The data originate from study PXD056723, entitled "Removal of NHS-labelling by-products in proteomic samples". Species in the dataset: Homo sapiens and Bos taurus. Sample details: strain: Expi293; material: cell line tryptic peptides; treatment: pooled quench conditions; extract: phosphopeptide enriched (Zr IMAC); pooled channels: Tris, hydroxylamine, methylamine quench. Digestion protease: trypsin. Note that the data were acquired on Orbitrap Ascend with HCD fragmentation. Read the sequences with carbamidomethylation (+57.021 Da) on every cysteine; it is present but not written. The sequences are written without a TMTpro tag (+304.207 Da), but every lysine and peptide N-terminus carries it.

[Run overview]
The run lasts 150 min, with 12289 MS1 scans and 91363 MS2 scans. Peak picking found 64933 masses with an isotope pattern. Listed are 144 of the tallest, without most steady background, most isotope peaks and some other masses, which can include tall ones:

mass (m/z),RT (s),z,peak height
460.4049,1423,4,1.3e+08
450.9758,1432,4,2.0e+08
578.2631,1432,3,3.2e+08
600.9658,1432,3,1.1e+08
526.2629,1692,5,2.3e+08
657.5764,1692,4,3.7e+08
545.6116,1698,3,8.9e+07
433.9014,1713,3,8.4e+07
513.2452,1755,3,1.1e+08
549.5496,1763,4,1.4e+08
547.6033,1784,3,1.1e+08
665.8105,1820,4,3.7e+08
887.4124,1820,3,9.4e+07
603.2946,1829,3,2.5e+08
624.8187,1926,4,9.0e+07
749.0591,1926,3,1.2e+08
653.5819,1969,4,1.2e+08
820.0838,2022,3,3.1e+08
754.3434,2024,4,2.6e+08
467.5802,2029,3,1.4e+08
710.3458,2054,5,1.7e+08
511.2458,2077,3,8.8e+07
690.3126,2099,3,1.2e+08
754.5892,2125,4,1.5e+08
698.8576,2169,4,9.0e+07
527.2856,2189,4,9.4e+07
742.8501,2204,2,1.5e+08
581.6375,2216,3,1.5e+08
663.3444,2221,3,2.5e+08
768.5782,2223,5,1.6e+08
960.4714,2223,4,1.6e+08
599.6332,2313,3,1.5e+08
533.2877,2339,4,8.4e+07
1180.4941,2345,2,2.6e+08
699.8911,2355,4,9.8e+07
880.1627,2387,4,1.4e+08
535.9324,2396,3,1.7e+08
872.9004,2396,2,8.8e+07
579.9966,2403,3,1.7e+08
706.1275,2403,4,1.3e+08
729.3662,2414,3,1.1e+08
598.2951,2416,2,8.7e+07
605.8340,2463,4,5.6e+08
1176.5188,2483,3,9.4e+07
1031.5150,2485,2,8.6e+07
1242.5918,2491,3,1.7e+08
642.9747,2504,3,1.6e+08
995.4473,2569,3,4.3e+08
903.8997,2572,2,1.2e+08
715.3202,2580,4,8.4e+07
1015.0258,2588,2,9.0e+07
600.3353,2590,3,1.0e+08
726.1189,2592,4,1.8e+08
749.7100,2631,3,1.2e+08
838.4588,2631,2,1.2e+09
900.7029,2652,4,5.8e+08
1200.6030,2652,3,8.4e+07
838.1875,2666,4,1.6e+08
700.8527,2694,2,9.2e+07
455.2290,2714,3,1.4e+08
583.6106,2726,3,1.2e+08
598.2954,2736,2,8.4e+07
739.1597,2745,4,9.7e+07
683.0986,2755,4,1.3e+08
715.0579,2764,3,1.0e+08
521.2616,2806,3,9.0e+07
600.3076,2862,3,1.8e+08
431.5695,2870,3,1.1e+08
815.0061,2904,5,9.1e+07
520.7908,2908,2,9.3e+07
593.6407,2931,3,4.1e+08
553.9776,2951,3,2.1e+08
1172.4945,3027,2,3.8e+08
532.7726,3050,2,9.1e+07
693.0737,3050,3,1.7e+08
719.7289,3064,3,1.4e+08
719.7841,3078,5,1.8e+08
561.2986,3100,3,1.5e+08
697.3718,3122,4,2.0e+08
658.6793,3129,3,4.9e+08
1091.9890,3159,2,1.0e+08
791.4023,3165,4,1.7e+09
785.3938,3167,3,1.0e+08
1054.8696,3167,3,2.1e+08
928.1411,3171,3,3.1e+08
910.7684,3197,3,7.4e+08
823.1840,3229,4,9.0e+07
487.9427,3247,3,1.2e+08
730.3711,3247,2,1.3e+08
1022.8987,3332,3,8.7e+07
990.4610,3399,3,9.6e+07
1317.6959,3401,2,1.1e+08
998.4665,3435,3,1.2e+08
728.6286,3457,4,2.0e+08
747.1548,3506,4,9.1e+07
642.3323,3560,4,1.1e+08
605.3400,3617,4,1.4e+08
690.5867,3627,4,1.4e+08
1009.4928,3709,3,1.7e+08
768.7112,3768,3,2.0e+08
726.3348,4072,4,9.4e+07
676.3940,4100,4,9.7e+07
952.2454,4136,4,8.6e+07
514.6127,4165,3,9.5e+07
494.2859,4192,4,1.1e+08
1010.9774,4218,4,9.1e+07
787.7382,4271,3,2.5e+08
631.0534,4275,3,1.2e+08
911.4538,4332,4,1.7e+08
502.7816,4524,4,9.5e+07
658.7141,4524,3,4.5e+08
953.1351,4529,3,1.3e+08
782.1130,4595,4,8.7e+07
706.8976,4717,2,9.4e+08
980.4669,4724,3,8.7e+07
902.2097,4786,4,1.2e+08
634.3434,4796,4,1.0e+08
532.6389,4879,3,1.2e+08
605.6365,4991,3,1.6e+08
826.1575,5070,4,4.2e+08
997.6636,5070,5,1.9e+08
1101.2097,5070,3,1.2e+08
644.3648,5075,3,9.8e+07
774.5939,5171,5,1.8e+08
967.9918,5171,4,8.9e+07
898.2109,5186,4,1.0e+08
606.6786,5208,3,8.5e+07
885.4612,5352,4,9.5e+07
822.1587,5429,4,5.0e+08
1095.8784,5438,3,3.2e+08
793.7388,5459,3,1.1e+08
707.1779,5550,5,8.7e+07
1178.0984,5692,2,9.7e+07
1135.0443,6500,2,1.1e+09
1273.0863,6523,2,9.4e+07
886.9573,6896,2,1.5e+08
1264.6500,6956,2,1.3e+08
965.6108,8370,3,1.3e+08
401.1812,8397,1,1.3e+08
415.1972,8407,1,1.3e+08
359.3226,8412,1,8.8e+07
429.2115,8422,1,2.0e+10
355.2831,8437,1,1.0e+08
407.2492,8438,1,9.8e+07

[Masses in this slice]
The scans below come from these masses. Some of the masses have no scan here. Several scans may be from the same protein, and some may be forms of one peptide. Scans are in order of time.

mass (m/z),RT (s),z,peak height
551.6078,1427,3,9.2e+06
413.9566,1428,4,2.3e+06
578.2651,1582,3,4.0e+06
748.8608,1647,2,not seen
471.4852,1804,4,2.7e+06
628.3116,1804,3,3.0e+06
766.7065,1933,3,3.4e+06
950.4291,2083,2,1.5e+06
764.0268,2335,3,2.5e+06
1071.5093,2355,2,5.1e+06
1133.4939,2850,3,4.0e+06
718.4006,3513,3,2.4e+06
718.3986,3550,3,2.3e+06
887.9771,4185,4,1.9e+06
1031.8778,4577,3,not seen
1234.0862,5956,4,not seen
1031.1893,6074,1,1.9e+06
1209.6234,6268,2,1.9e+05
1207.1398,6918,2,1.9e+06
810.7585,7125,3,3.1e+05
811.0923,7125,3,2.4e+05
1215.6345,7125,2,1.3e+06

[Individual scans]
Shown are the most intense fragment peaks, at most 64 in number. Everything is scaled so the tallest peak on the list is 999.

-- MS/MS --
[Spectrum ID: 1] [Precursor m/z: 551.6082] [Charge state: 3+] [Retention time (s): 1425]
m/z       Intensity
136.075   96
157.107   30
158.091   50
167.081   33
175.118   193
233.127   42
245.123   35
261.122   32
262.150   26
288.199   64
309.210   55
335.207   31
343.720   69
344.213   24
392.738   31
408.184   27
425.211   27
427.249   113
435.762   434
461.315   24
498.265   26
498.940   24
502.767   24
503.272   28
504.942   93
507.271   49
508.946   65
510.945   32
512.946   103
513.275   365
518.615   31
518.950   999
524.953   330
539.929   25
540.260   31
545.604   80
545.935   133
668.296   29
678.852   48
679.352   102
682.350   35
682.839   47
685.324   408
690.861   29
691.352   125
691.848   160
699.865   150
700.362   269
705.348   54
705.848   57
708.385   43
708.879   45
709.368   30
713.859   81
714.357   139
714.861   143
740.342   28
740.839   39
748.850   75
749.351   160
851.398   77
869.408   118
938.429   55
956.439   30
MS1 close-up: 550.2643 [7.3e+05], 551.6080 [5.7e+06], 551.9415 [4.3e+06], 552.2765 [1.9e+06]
Explained peaks:
- 175.118: y1 +R
- 262.150: y2 +S
- 425.211: y3 +Y
- 685.324: y5 +PY
- 869.408: y7 +PS
- 461.315: b1 +R
- 309.210: b2++ +R
- 157.107: y1-H2O
- 158.091: y1-NH3
- 245.123: y2-NH3
- 408.184: y3-NH3
- 668.296: y5-NH3
- 851.398: y7-H2O
- 938.429: y8-H3PO4
- 343.720: b3-H3PO4++
- 435.762: b5-H3PO4++
- 690.861: b9-H3PO4++
- 518.950: precursor-H3PO4+++
- 545.604: precursor-H2O+++
- 545.935: precursor-NH3+++
- 233.127: int. PY-CO
- 261.122: int. PY
- 136.075: immonium Y
Best match: RRS[Phospho]PSPYYSR - 95%
From: Transformer-2 protein homolog beta (TRA2B, P62995) (or a close relative)

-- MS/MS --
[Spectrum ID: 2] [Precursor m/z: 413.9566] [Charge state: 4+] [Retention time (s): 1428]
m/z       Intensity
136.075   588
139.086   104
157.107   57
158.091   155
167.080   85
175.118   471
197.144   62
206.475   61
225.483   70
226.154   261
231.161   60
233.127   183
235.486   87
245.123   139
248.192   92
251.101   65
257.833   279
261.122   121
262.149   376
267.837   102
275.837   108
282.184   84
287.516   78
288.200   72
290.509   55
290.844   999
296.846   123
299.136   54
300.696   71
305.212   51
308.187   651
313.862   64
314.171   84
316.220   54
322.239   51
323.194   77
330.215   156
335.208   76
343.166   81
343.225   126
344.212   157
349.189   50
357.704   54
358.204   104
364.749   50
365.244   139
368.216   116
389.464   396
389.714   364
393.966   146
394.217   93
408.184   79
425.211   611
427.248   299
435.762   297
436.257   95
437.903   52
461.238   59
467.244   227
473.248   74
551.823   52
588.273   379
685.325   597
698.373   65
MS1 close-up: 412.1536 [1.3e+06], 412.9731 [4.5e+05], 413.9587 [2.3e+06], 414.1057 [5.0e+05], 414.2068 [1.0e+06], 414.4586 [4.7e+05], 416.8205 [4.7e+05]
The same neutral mass as scan 1, at another charge and at about the same time. A modification may sit on another residue here, which would move the fragments between the two sites. Recurring here: that scan's y1, y2, y3 and y5.
Explained peaks:
- 175.118: y1 +R
- 262.149: y2 +S
- 425.211: y3 +Y
- 588.273: y4 +Y
- 685.325: y5 +P
- 343.166: y5++
- 231.161: b1++ +R
- 206.475: b2+++ +R
- 235.486: b3+++ +S
- 267.837: b4+++ +P
- 157.107: y1-H2O
- 158.091: y1-NH3
- 245.123: y2-NH3
- 408.184: y3-NH3
- 300.696: b2-NH3++
- 344.212: b3-NH3++
- 435.762: b5-H3PO4++
- 389.464: precursor-H3PO4++++
- 233.127: int. PY-CO
- 251.101: int. YS
- 261.122: int. PY
- 136.075: immonium Y
- 305.212: tag ion
- 389.714: precursor-H3PO4++++ isotope
Best match: RRSPS[Phospho]PYYSR - 65%; RRS[Phospho]PSPYYSR - 30%
The peaks do not settle the modification site.
From: Transformer-2 protein homolog beta (TRA2B, P62995) (or a close relative)

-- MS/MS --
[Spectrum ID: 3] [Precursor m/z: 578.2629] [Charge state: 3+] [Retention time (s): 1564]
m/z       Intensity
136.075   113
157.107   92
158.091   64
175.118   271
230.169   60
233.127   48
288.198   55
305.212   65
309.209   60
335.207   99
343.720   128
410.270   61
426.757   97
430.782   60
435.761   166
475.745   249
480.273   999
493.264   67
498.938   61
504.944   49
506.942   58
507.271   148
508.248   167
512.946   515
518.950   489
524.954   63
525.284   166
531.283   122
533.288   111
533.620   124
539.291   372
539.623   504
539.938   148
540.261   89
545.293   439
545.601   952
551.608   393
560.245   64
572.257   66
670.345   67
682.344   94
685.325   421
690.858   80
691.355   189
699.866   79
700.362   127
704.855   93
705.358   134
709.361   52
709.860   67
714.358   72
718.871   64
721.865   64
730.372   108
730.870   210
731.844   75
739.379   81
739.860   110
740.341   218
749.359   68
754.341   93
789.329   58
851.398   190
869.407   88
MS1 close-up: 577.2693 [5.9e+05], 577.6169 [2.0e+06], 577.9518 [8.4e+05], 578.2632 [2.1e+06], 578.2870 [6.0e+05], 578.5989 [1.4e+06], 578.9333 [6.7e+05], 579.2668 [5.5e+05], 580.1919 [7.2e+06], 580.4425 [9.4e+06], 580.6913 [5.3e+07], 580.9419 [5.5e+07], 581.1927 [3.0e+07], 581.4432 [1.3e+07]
Relative to scan 1, the neutral mass is about 79.96 Da heavier. Recurring here: that scan's b2++, y1 and y5.
Explained peaks:
- 175.118: y1 +R
- 685.325: y5
- 309.209: b2++ +RR
- 157.107: y1-H2O
- 158.091: y1-NH3
- 754.341: y6-H3PO4
- 851.398: y7-H3PO4
- 343.720: b3-H3PO4++
- 475.745: b5-H3PO4++
- 545.601: precursor-H3PO4+++
- 572.257: precursor-H2O+++
- 136.075: immonium Y
- 305.212: tag ion
Best match: RRS[Phospho]PS[Phospho]PYYSR - 95%
From: Transformer-2 protein homolog beta (TRA2B, P62995) (or a close relative)

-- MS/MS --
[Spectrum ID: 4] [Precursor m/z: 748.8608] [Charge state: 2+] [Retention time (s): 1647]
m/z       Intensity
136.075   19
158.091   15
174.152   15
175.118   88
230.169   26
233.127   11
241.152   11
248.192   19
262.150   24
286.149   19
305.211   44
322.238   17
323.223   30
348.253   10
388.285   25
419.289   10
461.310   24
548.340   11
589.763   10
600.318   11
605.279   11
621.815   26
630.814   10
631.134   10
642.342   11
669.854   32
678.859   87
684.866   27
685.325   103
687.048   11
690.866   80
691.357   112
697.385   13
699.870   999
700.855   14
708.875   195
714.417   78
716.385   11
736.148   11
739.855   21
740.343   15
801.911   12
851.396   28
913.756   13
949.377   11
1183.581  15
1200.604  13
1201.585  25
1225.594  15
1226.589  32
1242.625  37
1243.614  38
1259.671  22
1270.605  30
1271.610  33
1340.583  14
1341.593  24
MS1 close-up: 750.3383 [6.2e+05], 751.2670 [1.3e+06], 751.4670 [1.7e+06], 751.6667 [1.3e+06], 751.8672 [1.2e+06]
Against scan 1, the neutral mass is about 156.10 Da lighter. The peaks in common include that scan's b1, y1, y2 and y5.
Explained peaks:
- 175.118: y1 +R
- 262.150: y2 +S
- 685.325: y5 +PYY
- 949.377: y7 +PS[Phospho]
- 461.310: b1 +R
- 548.340: b2 +S
- 158.091: y1-NH3
- 851.396: y7-H3PO4
- 714.417: b4-H3PO4
- 699.870: precursor-H3PO4++
- 739.855: precursor-H2O++
- 740.343: precursor-NH3++
- 136.075: immonium Y
- 305.211: tag ion
Best match: RSPS[Phospho]PYYSR - 98%
From: Transformer-2 protein homolog beta (TRA2B, P62995) (or a close relative)

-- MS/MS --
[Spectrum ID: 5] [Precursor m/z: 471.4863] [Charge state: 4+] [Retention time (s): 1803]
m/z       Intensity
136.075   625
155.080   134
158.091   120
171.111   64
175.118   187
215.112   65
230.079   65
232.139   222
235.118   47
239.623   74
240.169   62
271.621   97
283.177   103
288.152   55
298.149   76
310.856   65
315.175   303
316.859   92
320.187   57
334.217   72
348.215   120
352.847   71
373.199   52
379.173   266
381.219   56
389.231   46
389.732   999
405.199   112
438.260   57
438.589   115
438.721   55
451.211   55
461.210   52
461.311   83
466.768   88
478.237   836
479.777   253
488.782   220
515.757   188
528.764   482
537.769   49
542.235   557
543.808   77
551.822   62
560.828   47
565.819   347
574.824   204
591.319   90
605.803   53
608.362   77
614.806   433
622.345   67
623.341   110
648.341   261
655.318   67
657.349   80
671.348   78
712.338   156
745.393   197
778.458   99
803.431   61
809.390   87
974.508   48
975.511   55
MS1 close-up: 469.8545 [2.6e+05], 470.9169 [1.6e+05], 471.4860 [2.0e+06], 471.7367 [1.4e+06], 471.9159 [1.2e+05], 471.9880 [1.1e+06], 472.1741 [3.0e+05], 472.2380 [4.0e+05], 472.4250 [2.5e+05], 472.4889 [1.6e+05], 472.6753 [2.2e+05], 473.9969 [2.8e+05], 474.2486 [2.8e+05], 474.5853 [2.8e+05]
Explained peaks:
- 175.118: y1 +R
- 232.139: y2 +G
- 379.173: y3 +M[Oxidation]
- 542.235: y4 +Y
- 271.621: y4++
- 655.318: y5 +I
- 712.338: y6 +G
- 809.390: y7 +P
- 405.199: y7++
- 461.311: b1 +R
- 348.215: b3++ +PH
- 438.721: b4++ +T[Phospho]
- 537.769: b6++ +PT
- 614.806: b8++ +PG
- 671.348: b9++ +I
- 158.091: y1-NH3
- 215.112: y2-NH3
- 315.175: y3-CH4SO
- 239.623: y4-CH4SO++
- 591.319: y5-CH4SO
- 648.341: y6-CH4SO
- 745.393: y7-CH4SO
- 373.199: y7-CH4SO++
- 778.458: b4-H3PO4
- 389.732: b4-H3PO4++
- 438.260: b5-H3PO4++
- 478.237: b5-H2O++
- 488.782: b6-H3PO4++
- 528.764: b6-H2O++
- 565.819: b8-H3PO4++
- 605.803: b8-H2O++
- 155.080: int. PG
- 171.111: int. GI
- 235.118: int. PH
- 136.075: immonium Y
Best match: RPHT[Phospho]PTPGIYM[Oxidation]GR - 99%
From: Transformer-2 protein homolog beta (TRA2B, P62995)

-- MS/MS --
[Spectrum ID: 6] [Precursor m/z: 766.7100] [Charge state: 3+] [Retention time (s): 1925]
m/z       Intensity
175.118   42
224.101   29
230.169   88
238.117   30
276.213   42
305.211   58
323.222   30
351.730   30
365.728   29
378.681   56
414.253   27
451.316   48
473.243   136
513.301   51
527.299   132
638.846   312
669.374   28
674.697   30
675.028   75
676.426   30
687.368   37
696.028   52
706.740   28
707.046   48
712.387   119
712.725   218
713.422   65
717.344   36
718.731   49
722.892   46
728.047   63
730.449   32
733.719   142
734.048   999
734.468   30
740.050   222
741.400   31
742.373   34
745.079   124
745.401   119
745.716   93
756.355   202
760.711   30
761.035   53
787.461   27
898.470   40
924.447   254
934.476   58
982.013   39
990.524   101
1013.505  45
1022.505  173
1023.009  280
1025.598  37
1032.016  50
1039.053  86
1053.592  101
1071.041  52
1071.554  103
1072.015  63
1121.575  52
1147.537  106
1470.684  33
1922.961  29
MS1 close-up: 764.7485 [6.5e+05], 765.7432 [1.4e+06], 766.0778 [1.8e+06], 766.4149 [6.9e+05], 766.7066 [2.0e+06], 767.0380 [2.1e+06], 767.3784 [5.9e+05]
Explained peaks:
- 175.118: y1 +R
- 473.243: y5
- 756.355: y8 +PGE
- 378.681: y8++
- 924.447: y10 +PA
- 730.449: b4
- 365.728: b4++
- 414.253: b5++ +P
- 1053.592: b7 +PE
- 527.299: b7++
- 1147.537: y13-H3PO4
- 1470.684: y16-H3PO4
- 713.422: b4-NH3
- 638.846: b10-H3PO4++
- 687.368: b11-H3PO4++
- 722.892: b12-H3PO4++
- 1013.505: b19-H3PO4++
- 1025.598: a7
- 734.048: precursor-H3PO4+++
- 761.035: precursor-NH3+++
- 305.211: tag ion
Best match: RTPAPPEPGS[Phospho]PAPGEGPSGR - 90%
From: TCF3 fusion partner (TFPT, P0C1Z6)

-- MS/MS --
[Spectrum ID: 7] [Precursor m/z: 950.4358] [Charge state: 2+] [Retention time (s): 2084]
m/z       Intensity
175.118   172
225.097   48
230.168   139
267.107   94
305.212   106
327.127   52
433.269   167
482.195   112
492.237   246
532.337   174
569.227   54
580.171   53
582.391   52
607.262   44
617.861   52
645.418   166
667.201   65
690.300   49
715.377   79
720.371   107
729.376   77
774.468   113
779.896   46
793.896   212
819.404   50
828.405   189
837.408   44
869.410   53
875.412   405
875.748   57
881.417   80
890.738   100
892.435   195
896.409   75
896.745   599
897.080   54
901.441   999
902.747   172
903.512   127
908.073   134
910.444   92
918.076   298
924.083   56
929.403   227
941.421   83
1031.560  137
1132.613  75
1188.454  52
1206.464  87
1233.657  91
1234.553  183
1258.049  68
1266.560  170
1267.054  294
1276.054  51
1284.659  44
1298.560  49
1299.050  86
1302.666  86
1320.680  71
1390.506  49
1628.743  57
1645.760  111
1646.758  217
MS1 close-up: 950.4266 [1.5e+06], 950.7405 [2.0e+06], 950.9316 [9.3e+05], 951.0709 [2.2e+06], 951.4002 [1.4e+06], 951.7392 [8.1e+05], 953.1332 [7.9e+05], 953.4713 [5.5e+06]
Explained peaks:
- 580.171: y4
- 667.201: y5 +S
- 433.269: b1 +Q
- 532.337: b2 +V
- 645.418: b3 +I
- 774.468: b4 +E
- 903.512: b5 +E
- 1031.560: b6 +Q
- 1132.613: b7 +T
- 1233.657: b8 +T
- 1320.680: b9 +S
- 729.376: b10++ +H
- 793.896: b11++ +E
- 482.195: y4-H3PO4
- 569.227: y5-H3PO4
- 1302.666: b9-H2O
- 720.371: b10-H2O++
- 828.405: b12-H3PO4++
- 901.441: precursor-H3PO4++
- 941.421: precursor-H2O++
- 305.212: tag ion
Best match: QVIEEQTTSHES[Phospho]Q - 99%
From: MAP kinase-activated protein kinase 5 (MAPKAPK5, Q8IW41)

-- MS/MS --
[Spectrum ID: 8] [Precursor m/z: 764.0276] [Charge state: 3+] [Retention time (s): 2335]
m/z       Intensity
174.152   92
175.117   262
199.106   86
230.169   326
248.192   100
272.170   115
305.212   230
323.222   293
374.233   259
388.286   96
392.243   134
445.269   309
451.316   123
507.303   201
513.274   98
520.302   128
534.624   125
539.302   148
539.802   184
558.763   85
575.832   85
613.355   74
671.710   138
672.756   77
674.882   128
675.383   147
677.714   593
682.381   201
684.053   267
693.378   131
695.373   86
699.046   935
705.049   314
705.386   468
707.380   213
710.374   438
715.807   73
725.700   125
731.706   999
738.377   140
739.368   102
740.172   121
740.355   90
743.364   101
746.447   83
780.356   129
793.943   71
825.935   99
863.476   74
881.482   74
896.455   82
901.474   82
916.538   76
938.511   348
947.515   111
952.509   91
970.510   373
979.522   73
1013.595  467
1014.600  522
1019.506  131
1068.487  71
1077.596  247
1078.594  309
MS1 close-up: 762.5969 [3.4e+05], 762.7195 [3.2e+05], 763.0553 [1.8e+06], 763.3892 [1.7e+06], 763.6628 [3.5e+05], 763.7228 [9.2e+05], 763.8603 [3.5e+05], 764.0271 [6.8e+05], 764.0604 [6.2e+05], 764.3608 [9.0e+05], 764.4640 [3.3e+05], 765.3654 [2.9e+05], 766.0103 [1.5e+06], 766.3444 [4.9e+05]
Explained peaks: none made
Best match: none found

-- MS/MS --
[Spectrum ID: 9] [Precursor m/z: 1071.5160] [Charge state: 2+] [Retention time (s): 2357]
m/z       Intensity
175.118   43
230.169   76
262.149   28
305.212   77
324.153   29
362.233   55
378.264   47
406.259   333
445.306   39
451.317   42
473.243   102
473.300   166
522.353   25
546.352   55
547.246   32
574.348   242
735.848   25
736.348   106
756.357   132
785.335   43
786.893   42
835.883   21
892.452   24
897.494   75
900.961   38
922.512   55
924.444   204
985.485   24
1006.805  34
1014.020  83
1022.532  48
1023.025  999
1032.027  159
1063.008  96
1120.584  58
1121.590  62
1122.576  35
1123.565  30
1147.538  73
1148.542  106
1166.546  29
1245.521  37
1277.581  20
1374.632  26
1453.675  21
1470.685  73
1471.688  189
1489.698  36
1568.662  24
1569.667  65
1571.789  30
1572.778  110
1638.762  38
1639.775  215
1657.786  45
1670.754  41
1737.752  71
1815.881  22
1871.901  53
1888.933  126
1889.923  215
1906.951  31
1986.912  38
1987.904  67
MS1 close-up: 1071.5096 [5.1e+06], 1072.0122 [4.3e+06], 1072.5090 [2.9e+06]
Compared with scan 6, the neutral mass is about 156.09 Da lighter. The peaks in common include scan 6's y1, y5, y8 and y10. Moved by the same mass: scan 6's b4 to 574.348 (b3 here), b7 to 897.494 (b6 here).
Explained peaks:
- 175.118: y1 +R
- 473.243: y5
- 756.357: y8 +PGE
- 924.444: y10 +PA
- 1245.521: y13 +PGS[Phospho]
- 1568.662: y16 +PPE
- 406.259: b1 +T
- 574.348: b3 +PA
- 897.494: b6 +PPE
- 1147.538: y13-H3PO4
- 1470.685: y16-H3PO4
- 735.848: y16-H3PO4++
- 1638.762: y18-H3PO4
- 1120.584: b9-H3PO4
- 1571.789: b14-H3PO4
- 378.264: a1
- 546.352: a3
- 324.153: int. PPE
- 305.212: tag ion
- 1121.590: b9-H3PO4 isotope
Best match: TPAPPEPGS[Phospho]PAPGEGPSGR - 90%
From: TCF3 fusion partner (TFPT, P0C1Z6)

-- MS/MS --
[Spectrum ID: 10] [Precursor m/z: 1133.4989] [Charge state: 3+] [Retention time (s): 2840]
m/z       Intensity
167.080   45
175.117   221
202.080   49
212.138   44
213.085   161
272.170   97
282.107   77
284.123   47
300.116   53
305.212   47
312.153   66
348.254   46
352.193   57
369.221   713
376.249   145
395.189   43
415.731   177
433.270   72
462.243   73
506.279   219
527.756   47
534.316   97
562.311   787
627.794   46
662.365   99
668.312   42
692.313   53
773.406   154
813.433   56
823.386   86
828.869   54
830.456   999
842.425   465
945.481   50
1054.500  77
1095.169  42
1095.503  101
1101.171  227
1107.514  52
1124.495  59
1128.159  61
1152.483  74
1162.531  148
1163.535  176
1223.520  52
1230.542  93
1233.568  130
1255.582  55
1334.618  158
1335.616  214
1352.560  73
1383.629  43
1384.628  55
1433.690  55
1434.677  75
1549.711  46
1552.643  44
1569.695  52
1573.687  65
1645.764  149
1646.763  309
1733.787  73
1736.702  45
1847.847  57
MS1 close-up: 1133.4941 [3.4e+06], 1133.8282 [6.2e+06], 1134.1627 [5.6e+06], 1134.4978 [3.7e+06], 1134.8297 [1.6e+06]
Explained peaks:
- 175.117: y1 +R
- 272.170: y2 +P
- 369.221: y3 +P
- 506.279: y4 +H
- 662.365: y6 +GV
- 830.456: y8 +PA
- 415.731: y8++
- 945.481: y9 +D
- 1162.531: y11 +GC
- 1233.568: y12 +A
- 1334.618: y13 +T
- 1433.690: y14 +V
- 1645.764: y16 +PD
- 823.386: y16++
- 376.249: b1 +A
- 433.270: b2 +G
- 562.311: b3 +E
- 773.406: b5 +PN
- 1152.483: b8 +S[Phospho]PD
- 1223.520: b9 +A
- 1352.560: b10 +E
- 1552.643: b12 +EA
- 352.193: y3-NH3
- 813.433: y8-NH3
- 842.425: b6-H3PO4
- 1054.500: b8-H3PO4
- 1383.629: b11-H3PO4
- 348.254: a1
- 534.316: a3
- 202.080: int. NS
- 213.085: int. PD
- 282.107: int. SPD-H2O
- 284.123: int. GEP
- 300.116: int. SPD
- 312.153: int. PDV
- 462.243: int. PAGVH
- 305.212: tag ion
- 1163.535: y11 isotope
- 1335.616: y13 isotope
- 1384.628: b11-H3PO4 isotope
Best match: AGEPNS[Phospho]PDAEEANSPDVTAGCDPAGVHPPR - 99%
From: RNA cytosine C(5)-methyltransferase NSUN2 (NSUN2, Q08J23)

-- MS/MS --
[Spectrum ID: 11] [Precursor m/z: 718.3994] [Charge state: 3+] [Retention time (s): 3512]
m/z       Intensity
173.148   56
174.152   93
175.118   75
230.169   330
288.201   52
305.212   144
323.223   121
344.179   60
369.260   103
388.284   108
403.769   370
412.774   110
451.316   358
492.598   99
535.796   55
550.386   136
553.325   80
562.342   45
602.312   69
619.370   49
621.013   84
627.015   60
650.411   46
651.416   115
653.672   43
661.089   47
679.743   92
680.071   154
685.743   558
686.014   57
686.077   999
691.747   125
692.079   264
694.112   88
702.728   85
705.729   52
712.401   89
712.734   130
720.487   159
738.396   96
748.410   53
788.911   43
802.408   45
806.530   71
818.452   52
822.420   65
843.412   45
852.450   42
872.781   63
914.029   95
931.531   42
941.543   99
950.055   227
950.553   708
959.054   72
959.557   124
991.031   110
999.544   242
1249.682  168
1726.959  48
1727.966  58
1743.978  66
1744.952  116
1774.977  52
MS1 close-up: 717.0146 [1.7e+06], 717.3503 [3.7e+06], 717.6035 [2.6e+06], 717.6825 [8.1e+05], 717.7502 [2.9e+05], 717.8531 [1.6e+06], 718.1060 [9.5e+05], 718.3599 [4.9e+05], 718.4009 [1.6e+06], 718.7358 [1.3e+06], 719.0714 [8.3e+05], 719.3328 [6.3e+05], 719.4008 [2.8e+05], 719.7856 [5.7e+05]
Explained peaks:
- 451.316: y1 +K
- 550.386: y2 +V
- 720.487: y4 +GL
- 1249.682: y9
- 369.260: b1++ +K
- 602.312: b5++
- 802.408: b9++
- 806.530: b2-H3PO4
- 403.769: b2-H3PO4++
- 535.796: b4-H2O++
- 553.325: b5-H3PO4++
- 685.743: precursor-H3PO4+++
- 712.401: precursor-H2O+++
- 305.212: tag ion
- 686.077: precursor-H3PO4+++ isotope
- 712.734: precursor-H2O+++ isotope
Best match: KS[Phospho]PSDTEGLVK - 99%
From: Myelin protein zero-like protein 1 (MPZL1, O95297)

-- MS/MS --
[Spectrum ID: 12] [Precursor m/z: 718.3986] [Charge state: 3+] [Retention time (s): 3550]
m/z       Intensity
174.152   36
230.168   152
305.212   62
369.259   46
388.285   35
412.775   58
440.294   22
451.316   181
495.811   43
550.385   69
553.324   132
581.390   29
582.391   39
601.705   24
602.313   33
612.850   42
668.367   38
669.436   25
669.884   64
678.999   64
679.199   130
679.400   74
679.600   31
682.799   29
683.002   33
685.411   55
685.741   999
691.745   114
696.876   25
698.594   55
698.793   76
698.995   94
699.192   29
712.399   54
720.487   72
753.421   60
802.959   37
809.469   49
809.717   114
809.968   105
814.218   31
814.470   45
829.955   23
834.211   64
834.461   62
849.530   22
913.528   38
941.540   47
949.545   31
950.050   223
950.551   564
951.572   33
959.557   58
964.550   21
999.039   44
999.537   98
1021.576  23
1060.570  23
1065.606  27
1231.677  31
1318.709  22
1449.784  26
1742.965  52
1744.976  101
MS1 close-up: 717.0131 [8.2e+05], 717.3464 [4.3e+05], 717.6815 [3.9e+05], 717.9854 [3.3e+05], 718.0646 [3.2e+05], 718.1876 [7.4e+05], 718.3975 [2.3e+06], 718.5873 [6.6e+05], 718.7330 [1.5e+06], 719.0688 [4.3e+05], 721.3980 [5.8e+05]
The same precursor as scan 11. A modification may sit on another residue here, which would move the fragments between the two sites. Recurring here: scan 11's b1++, b5++, y1, y2 and y4.
Explained peaks:
- 451.316: y1 +K
- 550.385: y2 +V
- 720.487: y4 +GL
- 849.530: y5 +E
- 1065.606: y7 +DT
- 369.259: b1++ +K
- 412.775: b2++ +S
- 602.313: b5++ +PS[Phospho]D
- 1231.677: y9-H3PO4
- 1318.709: y10-H3PO4
- 495.811: b4-H3PO4++
- 553.324: b5-H3PO4++
- 668.367: b7-H3PO4++
- 696.876: b8-H3PO4++
- 753.421: b9-H3PO4++
- 802.959: b10-H3PO4++
- 685.741: precursor-H3PO4+++
- 712.399: precursor-H2O+++
- 305.212: tag ion
Best match: KSPS[Phospho]DTEGLVK - 95%
From: Myelin protein zero-like protein 1 (MPZL1, O95297)

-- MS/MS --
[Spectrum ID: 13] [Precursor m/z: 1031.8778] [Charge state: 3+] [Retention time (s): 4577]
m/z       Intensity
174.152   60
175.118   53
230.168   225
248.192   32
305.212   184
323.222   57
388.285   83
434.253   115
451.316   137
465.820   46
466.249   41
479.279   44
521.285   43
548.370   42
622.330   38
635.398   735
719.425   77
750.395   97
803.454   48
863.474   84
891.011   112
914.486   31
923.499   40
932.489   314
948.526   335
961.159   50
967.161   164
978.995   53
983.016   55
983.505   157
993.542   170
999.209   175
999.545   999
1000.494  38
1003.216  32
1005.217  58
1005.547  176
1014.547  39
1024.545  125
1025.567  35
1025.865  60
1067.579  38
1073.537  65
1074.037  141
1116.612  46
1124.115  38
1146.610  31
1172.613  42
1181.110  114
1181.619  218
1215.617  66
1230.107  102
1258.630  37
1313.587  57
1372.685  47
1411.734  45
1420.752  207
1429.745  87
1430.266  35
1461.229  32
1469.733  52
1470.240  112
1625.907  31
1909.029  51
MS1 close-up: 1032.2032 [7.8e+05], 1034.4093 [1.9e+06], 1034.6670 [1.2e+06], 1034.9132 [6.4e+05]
Explained peaks:
- 451.316: y1 +K
- 635.398: y3 +PS
- 948.526: y6 +PTD
- 719.425: y8++ +GK
- 891.011: y11++ +LTE
- 434.253: b1 +E
- 521.285: b2 +S
- 622.330: b3 +T
- 750.395: b4 +Q
- 863.474: b5 +L
- 1313.587: b9
- 1073.537: b14++
- 1230.107: b17++ +PTD
- 466.249: y6-NH3++
- 932.489: b6-H3PO4
- 1215.617: b9-H3PO4
- 1429.745: b11-H3PO4
- 1024.545: b14-H3PO4++
- 1181.110: b17-H3PO4++
- 999.209: precursor-H3PO4+++
- 1025.865: precursor-H2O+++
- 305.212: tag ion
- 1074.037: b14++ isotope
- 1181.619: b17-H3PO4++ isotope
Best match: ESTQLS[Phospho]PADLTEGKPTDPSK - 98%
From: RNA cytosine C(5)-methyltransferase NSUN2 (NSUN2, Q08J23)

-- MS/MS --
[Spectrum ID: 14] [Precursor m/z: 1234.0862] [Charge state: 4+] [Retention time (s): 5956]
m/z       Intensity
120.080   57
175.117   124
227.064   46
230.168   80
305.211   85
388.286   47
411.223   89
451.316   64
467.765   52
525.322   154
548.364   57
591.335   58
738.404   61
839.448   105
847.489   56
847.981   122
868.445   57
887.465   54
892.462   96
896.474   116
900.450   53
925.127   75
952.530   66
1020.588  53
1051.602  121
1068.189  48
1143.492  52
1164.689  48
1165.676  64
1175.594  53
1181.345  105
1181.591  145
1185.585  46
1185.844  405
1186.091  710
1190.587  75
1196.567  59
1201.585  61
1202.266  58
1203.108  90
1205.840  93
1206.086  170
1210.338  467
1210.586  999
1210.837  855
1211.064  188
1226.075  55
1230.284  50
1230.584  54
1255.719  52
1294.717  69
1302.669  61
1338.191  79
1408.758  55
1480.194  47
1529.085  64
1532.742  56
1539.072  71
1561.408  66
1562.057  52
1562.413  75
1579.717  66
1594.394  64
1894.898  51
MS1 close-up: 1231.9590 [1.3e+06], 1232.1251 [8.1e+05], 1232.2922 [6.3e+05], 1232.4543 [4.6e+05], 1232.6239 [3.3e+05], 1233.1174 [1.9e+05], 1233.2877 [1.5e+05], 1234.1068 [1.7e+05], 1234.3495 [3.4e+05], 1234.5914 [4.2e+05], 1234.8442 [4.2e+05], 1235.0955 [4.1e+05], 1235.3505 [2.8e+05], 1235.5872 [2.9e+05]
Explained peaks:
- 175.117: y1 +R
- 525.322: y4 +PPR
- 1203.108: y18++
- 591.335: b3 +ASQ
- 738.404: b4 +F
- 839.448: b5 +T
- 952.530: b6 +I
- 1051.602: b7 +V
- 1164.689: b8 +L
- 1408.758: b10 +ED
- 887.465: y12-NH3++
- 120.080: immonium F
- 305.211: tag ion
Best match: ASQFTIVLEDEGSQGTDAPT[Phospho]PGNAENEPPEKETLS[Phospho]PPRR - 30%; ASQFTIVLEDEGS[Phospho]QGTDAPTPGNAENEPPEKETLS[Phospho]PPRR - 25%; ASQFTIVLEDEGSQGTDAPTPGNAENEPPEKET[Phospho]LS[Phospho]PPRR - 10%; ASQFTIVLEDEGSQGT[Phospho]DAPTPGNAENEPPEKETLS[Phospho]PPRR - 10%
The peaks do not settle the modification site.
From: TCF3 fusion partner (TFPT, P0C1Z6), if the peptide is right

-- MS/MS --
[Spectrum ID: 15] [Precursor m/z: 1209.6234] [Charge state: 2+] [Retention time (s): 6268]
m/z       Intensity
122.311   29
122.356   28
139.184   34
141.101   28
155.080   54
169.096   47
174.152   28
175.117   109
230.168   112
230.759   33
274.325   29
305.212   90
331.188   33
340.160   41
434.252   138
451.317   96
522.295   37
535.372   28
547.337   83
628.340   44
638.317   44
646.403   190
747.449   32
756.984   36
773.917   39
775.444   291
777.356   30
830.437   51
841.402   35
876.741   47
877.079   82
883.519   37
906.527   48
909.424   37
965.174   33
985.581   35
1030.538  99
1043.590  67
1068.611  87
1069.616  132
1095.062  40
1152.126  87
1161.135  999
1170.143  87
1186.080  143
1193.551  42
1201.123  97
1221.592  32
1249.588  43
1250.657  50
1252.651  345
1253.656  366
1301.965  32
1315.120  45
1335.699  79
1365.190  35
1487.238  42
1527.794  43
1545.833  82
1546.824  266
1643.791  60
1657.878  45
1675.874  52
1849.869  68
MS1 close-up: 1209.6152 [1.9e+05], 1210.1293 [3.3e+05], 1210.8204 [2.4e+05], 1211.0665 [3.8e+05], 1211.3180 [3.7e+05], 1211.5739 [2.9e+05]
Explained peaks:
- 175.117: y1 +R
- 1252.651: y12
- 1643.791: y15 +PLT[Phospho]
- 434.252: b1 +E
- 547.337: b2 +L
- 646.403: b3 +V
- 775.444: b4 +E
- 985.581: b6 +PL
- 1335.699: y13-H3PO4
- 1545.833: y15-H3PO4
- 1068.611: b7-H3PO4
- 747.449: a4
- 340.160: int. PNQ
- 305.212: tag ion
- 1253.656: y12 isotope
Best match: ELVEPLT[Phospho]PSGEAPNQALLR - 90%
From: Epidermal growth factor receptor (EGFR, P00533)

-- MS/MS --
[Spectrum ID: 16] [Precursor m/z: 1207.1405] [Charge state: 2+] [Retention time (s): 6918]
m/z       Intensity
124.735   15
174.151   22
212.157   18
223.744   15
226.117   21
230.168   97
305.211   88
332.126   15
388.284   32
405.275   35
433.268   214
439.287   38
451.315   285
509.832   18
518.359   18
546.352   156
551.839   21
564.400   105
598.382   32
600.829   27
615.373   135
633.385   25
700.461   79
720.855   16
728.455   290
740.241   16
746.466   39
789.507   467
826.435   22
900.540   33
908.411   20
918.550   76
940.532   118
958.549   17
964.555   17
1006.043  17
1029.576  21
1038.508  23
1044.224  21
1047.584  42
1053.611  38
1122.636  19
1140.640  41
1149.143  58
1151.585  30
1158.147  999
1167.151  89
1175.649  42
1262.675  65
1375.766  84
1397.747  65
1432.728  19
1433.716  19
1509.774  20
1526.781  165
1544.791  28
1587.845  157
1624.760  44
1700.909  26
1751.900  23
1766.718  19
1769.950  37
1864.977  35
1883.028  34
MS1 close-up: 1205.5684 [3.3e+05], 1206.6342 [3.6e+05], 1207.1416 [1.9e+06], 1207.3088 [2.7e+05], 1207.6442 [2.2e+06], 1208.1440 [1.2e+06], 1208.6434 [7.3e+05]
Explained peaks:
- 451.315: y1 +K
- 564.400: y2 +L
- 789.507: y4 +PQ
- 918.550: y5 +E
- 1047.584: y6 +E
- 1175.649: y7 +Q
- 1262.675: y8 +S
- 1375.766: y9 +L
- 1587.845: y11 +PD
- 1700.909: y12 +L
- 433.268: b1 +Q
- 546.352: b2 +I
- 826.435: b4 +S[Phospho]L
- 1038.508: b6 +PD
- 1151.585: b7 +L
- 1624.760: b11
- 900.540: y5-H2O
- 1029.576: y6-H2O
- 1769.950: y13-H3PO4
- 1883.028: y14-H3PO4
- 615.373: b3-H3PO4
- 728.455: b4-H3PO4
- 940.532: b6-H3PO4
- 1053.611: b7-H3PO4
- 1140.640: b8-H3PO4
- 1397.747: b10-H3PO4
- 1526.781: b11-H3PO4
- 1751.900: b13-H3PO4
- 1864.977: b14-H3PO4
- 405.275: a1
- 518.359: a2
- 1158.147: precursor-H3PO4++
- 226.117: int. PQ
- 305.211: tag ion
Best match: QIS[Phospho]LPDLSQEEPQLK - 99%
From: Mitochondrial fission regulator 1 (MTFR1, Q15390)

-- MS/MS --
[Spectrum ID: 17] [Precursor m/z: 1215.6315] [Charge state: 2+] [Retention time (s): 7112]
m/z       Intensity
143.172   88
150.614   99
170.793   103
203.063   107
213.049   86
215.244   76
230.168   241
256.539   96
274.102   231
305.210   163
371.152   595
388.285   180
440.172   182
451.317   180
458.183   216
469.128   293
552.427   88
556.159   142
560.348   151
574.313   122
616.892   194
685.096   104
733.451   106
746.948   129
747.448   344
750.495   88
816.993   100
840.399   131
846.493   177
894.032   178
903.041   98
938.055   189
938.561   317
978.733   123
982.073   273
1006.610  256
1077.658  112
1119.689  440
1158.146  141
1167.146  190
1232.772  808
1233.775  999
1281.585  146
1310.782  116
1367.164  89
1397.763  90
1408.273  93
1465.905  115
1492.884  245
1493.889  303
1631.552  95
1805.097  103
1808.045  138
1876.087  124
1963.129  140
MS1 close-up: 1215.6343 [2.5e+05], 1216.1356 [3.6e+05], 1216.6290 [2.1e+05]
Explained peaks:
- 469.128: y4
- 556.159: y5 +S
- 574.313: b3 +GPD
- 1006.610: b4 +K
- 1119.689: b5 +L
- 1232.772: b6 +L
- 1492.884: b8 +PY
- 746.948: b8++
- 938.055: b12++
- 203.063: y2-H3PO4
- 274.102: y3-H3PO4
- 371.152: y4-H3PO4
- 458.183: y5-H3PO4
- 840.399: y9-H3PO4
- 894.032: b11-NH3++
- 305.210: tag ion
- 938.561: b12++ isotope
- 1233.775: b6 isotope
- 1493.889: b8 isotope
Best match: GPDKLLPYPTLASPAS[Phospho]D - 98%
From: TCF3 fusion partner (TFPT, P0C1Z6)

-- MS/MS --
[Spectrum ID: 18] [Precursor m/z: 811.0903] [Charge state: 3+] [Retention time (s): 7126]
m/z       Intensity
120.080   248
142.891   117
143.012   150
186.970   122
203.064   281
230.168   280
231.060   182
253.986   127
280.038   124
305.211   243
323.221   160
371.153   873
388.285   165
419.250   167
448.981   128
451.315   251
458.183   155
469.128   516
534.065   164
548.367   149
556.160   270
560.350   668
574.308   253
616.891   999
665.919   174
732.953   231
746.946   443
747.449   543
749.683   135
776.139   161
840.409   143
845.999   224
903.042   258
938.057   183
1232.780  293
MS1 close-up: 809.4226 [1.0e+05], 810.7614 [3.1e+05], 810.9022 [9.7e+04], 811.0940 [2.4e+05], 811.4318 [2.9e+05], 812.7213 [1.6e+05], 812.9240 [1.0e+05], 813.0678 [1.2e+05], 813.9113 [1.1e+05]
Explained peaks:
- 469.128: y4
- 556.160: y5 +S
- 574.308: b3 +GPD
- 560.350: b5++ +KL
- 1232.780: b6 +L
- 616.891: b6++
- 746.946: b8++ +PY
- 845.999: b10++ +PT
- 938.057: b12++ +LA
- 203.064: y2-H3PO4
- 371.153: y4-H3PO4
- 458.183: y5-H3PO4
- 840.409: y9-H3PO4
- 305.211: tag ion
- 747.449: b8++ isotope
Best match: GPDKLLPYPTLASPAS[Phospho]D at M+1 - 98%
From: TCF3 fusion partner (TFPT, P0C1Z6)

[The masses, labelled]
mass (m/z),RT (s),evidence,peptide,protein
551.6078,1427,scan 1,RRS[Phospho]PSPYYSR,TRA2B (or a close relative)
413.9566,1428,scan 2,RRSPS[Phospho]PYYSR (site uncertain),TRA2B (or a close relative)
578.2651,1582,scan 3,RRS[Phospho]PS[Phospho]PYYSR,TRA2B (or a close relative)
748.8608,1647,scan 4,RSPS[Phospho]PYYSR,TRA2B (or a close relative)
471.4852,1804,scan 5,RPHT[Phospho]PTPGIYM[Oxidation]GR,TRA2B
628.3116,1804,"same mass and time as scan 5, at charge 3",RPHT[Phospho]PTPGIYM[Oxidation]GR,TRA2B
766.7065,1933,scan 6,RTPAPPEPGS[Phospho]PAPGEGPSGR,TFPT
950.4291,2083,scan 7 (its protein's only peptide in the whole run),QVIEEQTTSHES[Phospho]Q,MAPKAPK5 (rests on one peptide)
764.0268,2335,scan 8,not assigned,-
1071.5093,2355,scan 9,TPAPPEPGS[Phospho]PAPGEGPSGR,TFPT
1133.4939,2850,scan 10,AGEPNS[Phospho]PDAEEANSPDVTAGCDPAGVHPPR,NSUN2
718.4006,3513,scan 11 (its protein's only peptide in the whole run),KS[Phospho]PSDTEGLVK,MPZL1 (rests on one peptide)
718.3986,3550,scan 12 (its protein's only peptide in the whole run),KSPS[Phospho]DTEGLVK,MPZL1 (rests on one peptide)
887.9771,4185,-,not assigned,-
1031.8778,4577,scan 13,ESTQLS[Phospho]PADLTEGKPTDPSK,NSUN2
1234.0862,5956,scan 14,ASQFTIVLEDEGSQGTDAPT[Phospho]PGNAENEPPEKETLS[Phospho]PPRR (only a guess),"TFPT, if the peptide is right"
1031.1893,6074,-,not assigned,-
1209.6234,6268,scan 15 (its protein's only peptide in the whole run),ELVEPLT[Phospho]PSGEAPNQALLR,EGFR (rests on one peptide)
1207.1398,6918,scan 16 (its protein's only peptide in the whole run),QIS[Phospho]LPDLSQEEPQLK,MTFR1 (rests on one peptide)
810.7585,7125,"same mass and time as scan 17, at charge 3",GPDKLLPYPTLASPAS[Phospho]D,TFPT
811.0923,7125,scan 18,GPDKLLPYPTLASPAS[Phospho]D at M+1,TFPT
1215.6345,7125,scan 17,GPDKLLPYPTLASPAS[Phospho]D,TFPT

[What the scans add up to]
- Scans 1, 2, 3, 4 and 5: 3 peptides of Transformer-2 protein homolog beta (TRA2B, P62995). These scans cover residues 198-210 and 262-271 of its 288 residues. 2 of the peptides could also come from a close relative.
- Scans 6, 9, 17 and 18: 3 peptides of TCF3 fusion partner (TFPT, P0C1Z6). These scans cover residues 171-190 and 237-253 of its 253 residues. Scan 14 may belong here too.
- Scans 10 and 13: 2 peptides of RNA cytosine C(5)-methyltransferase NSUN2 (NSUN2, Q08J23). These scans cover residues 451-470 and 738-767 of its 767 residues.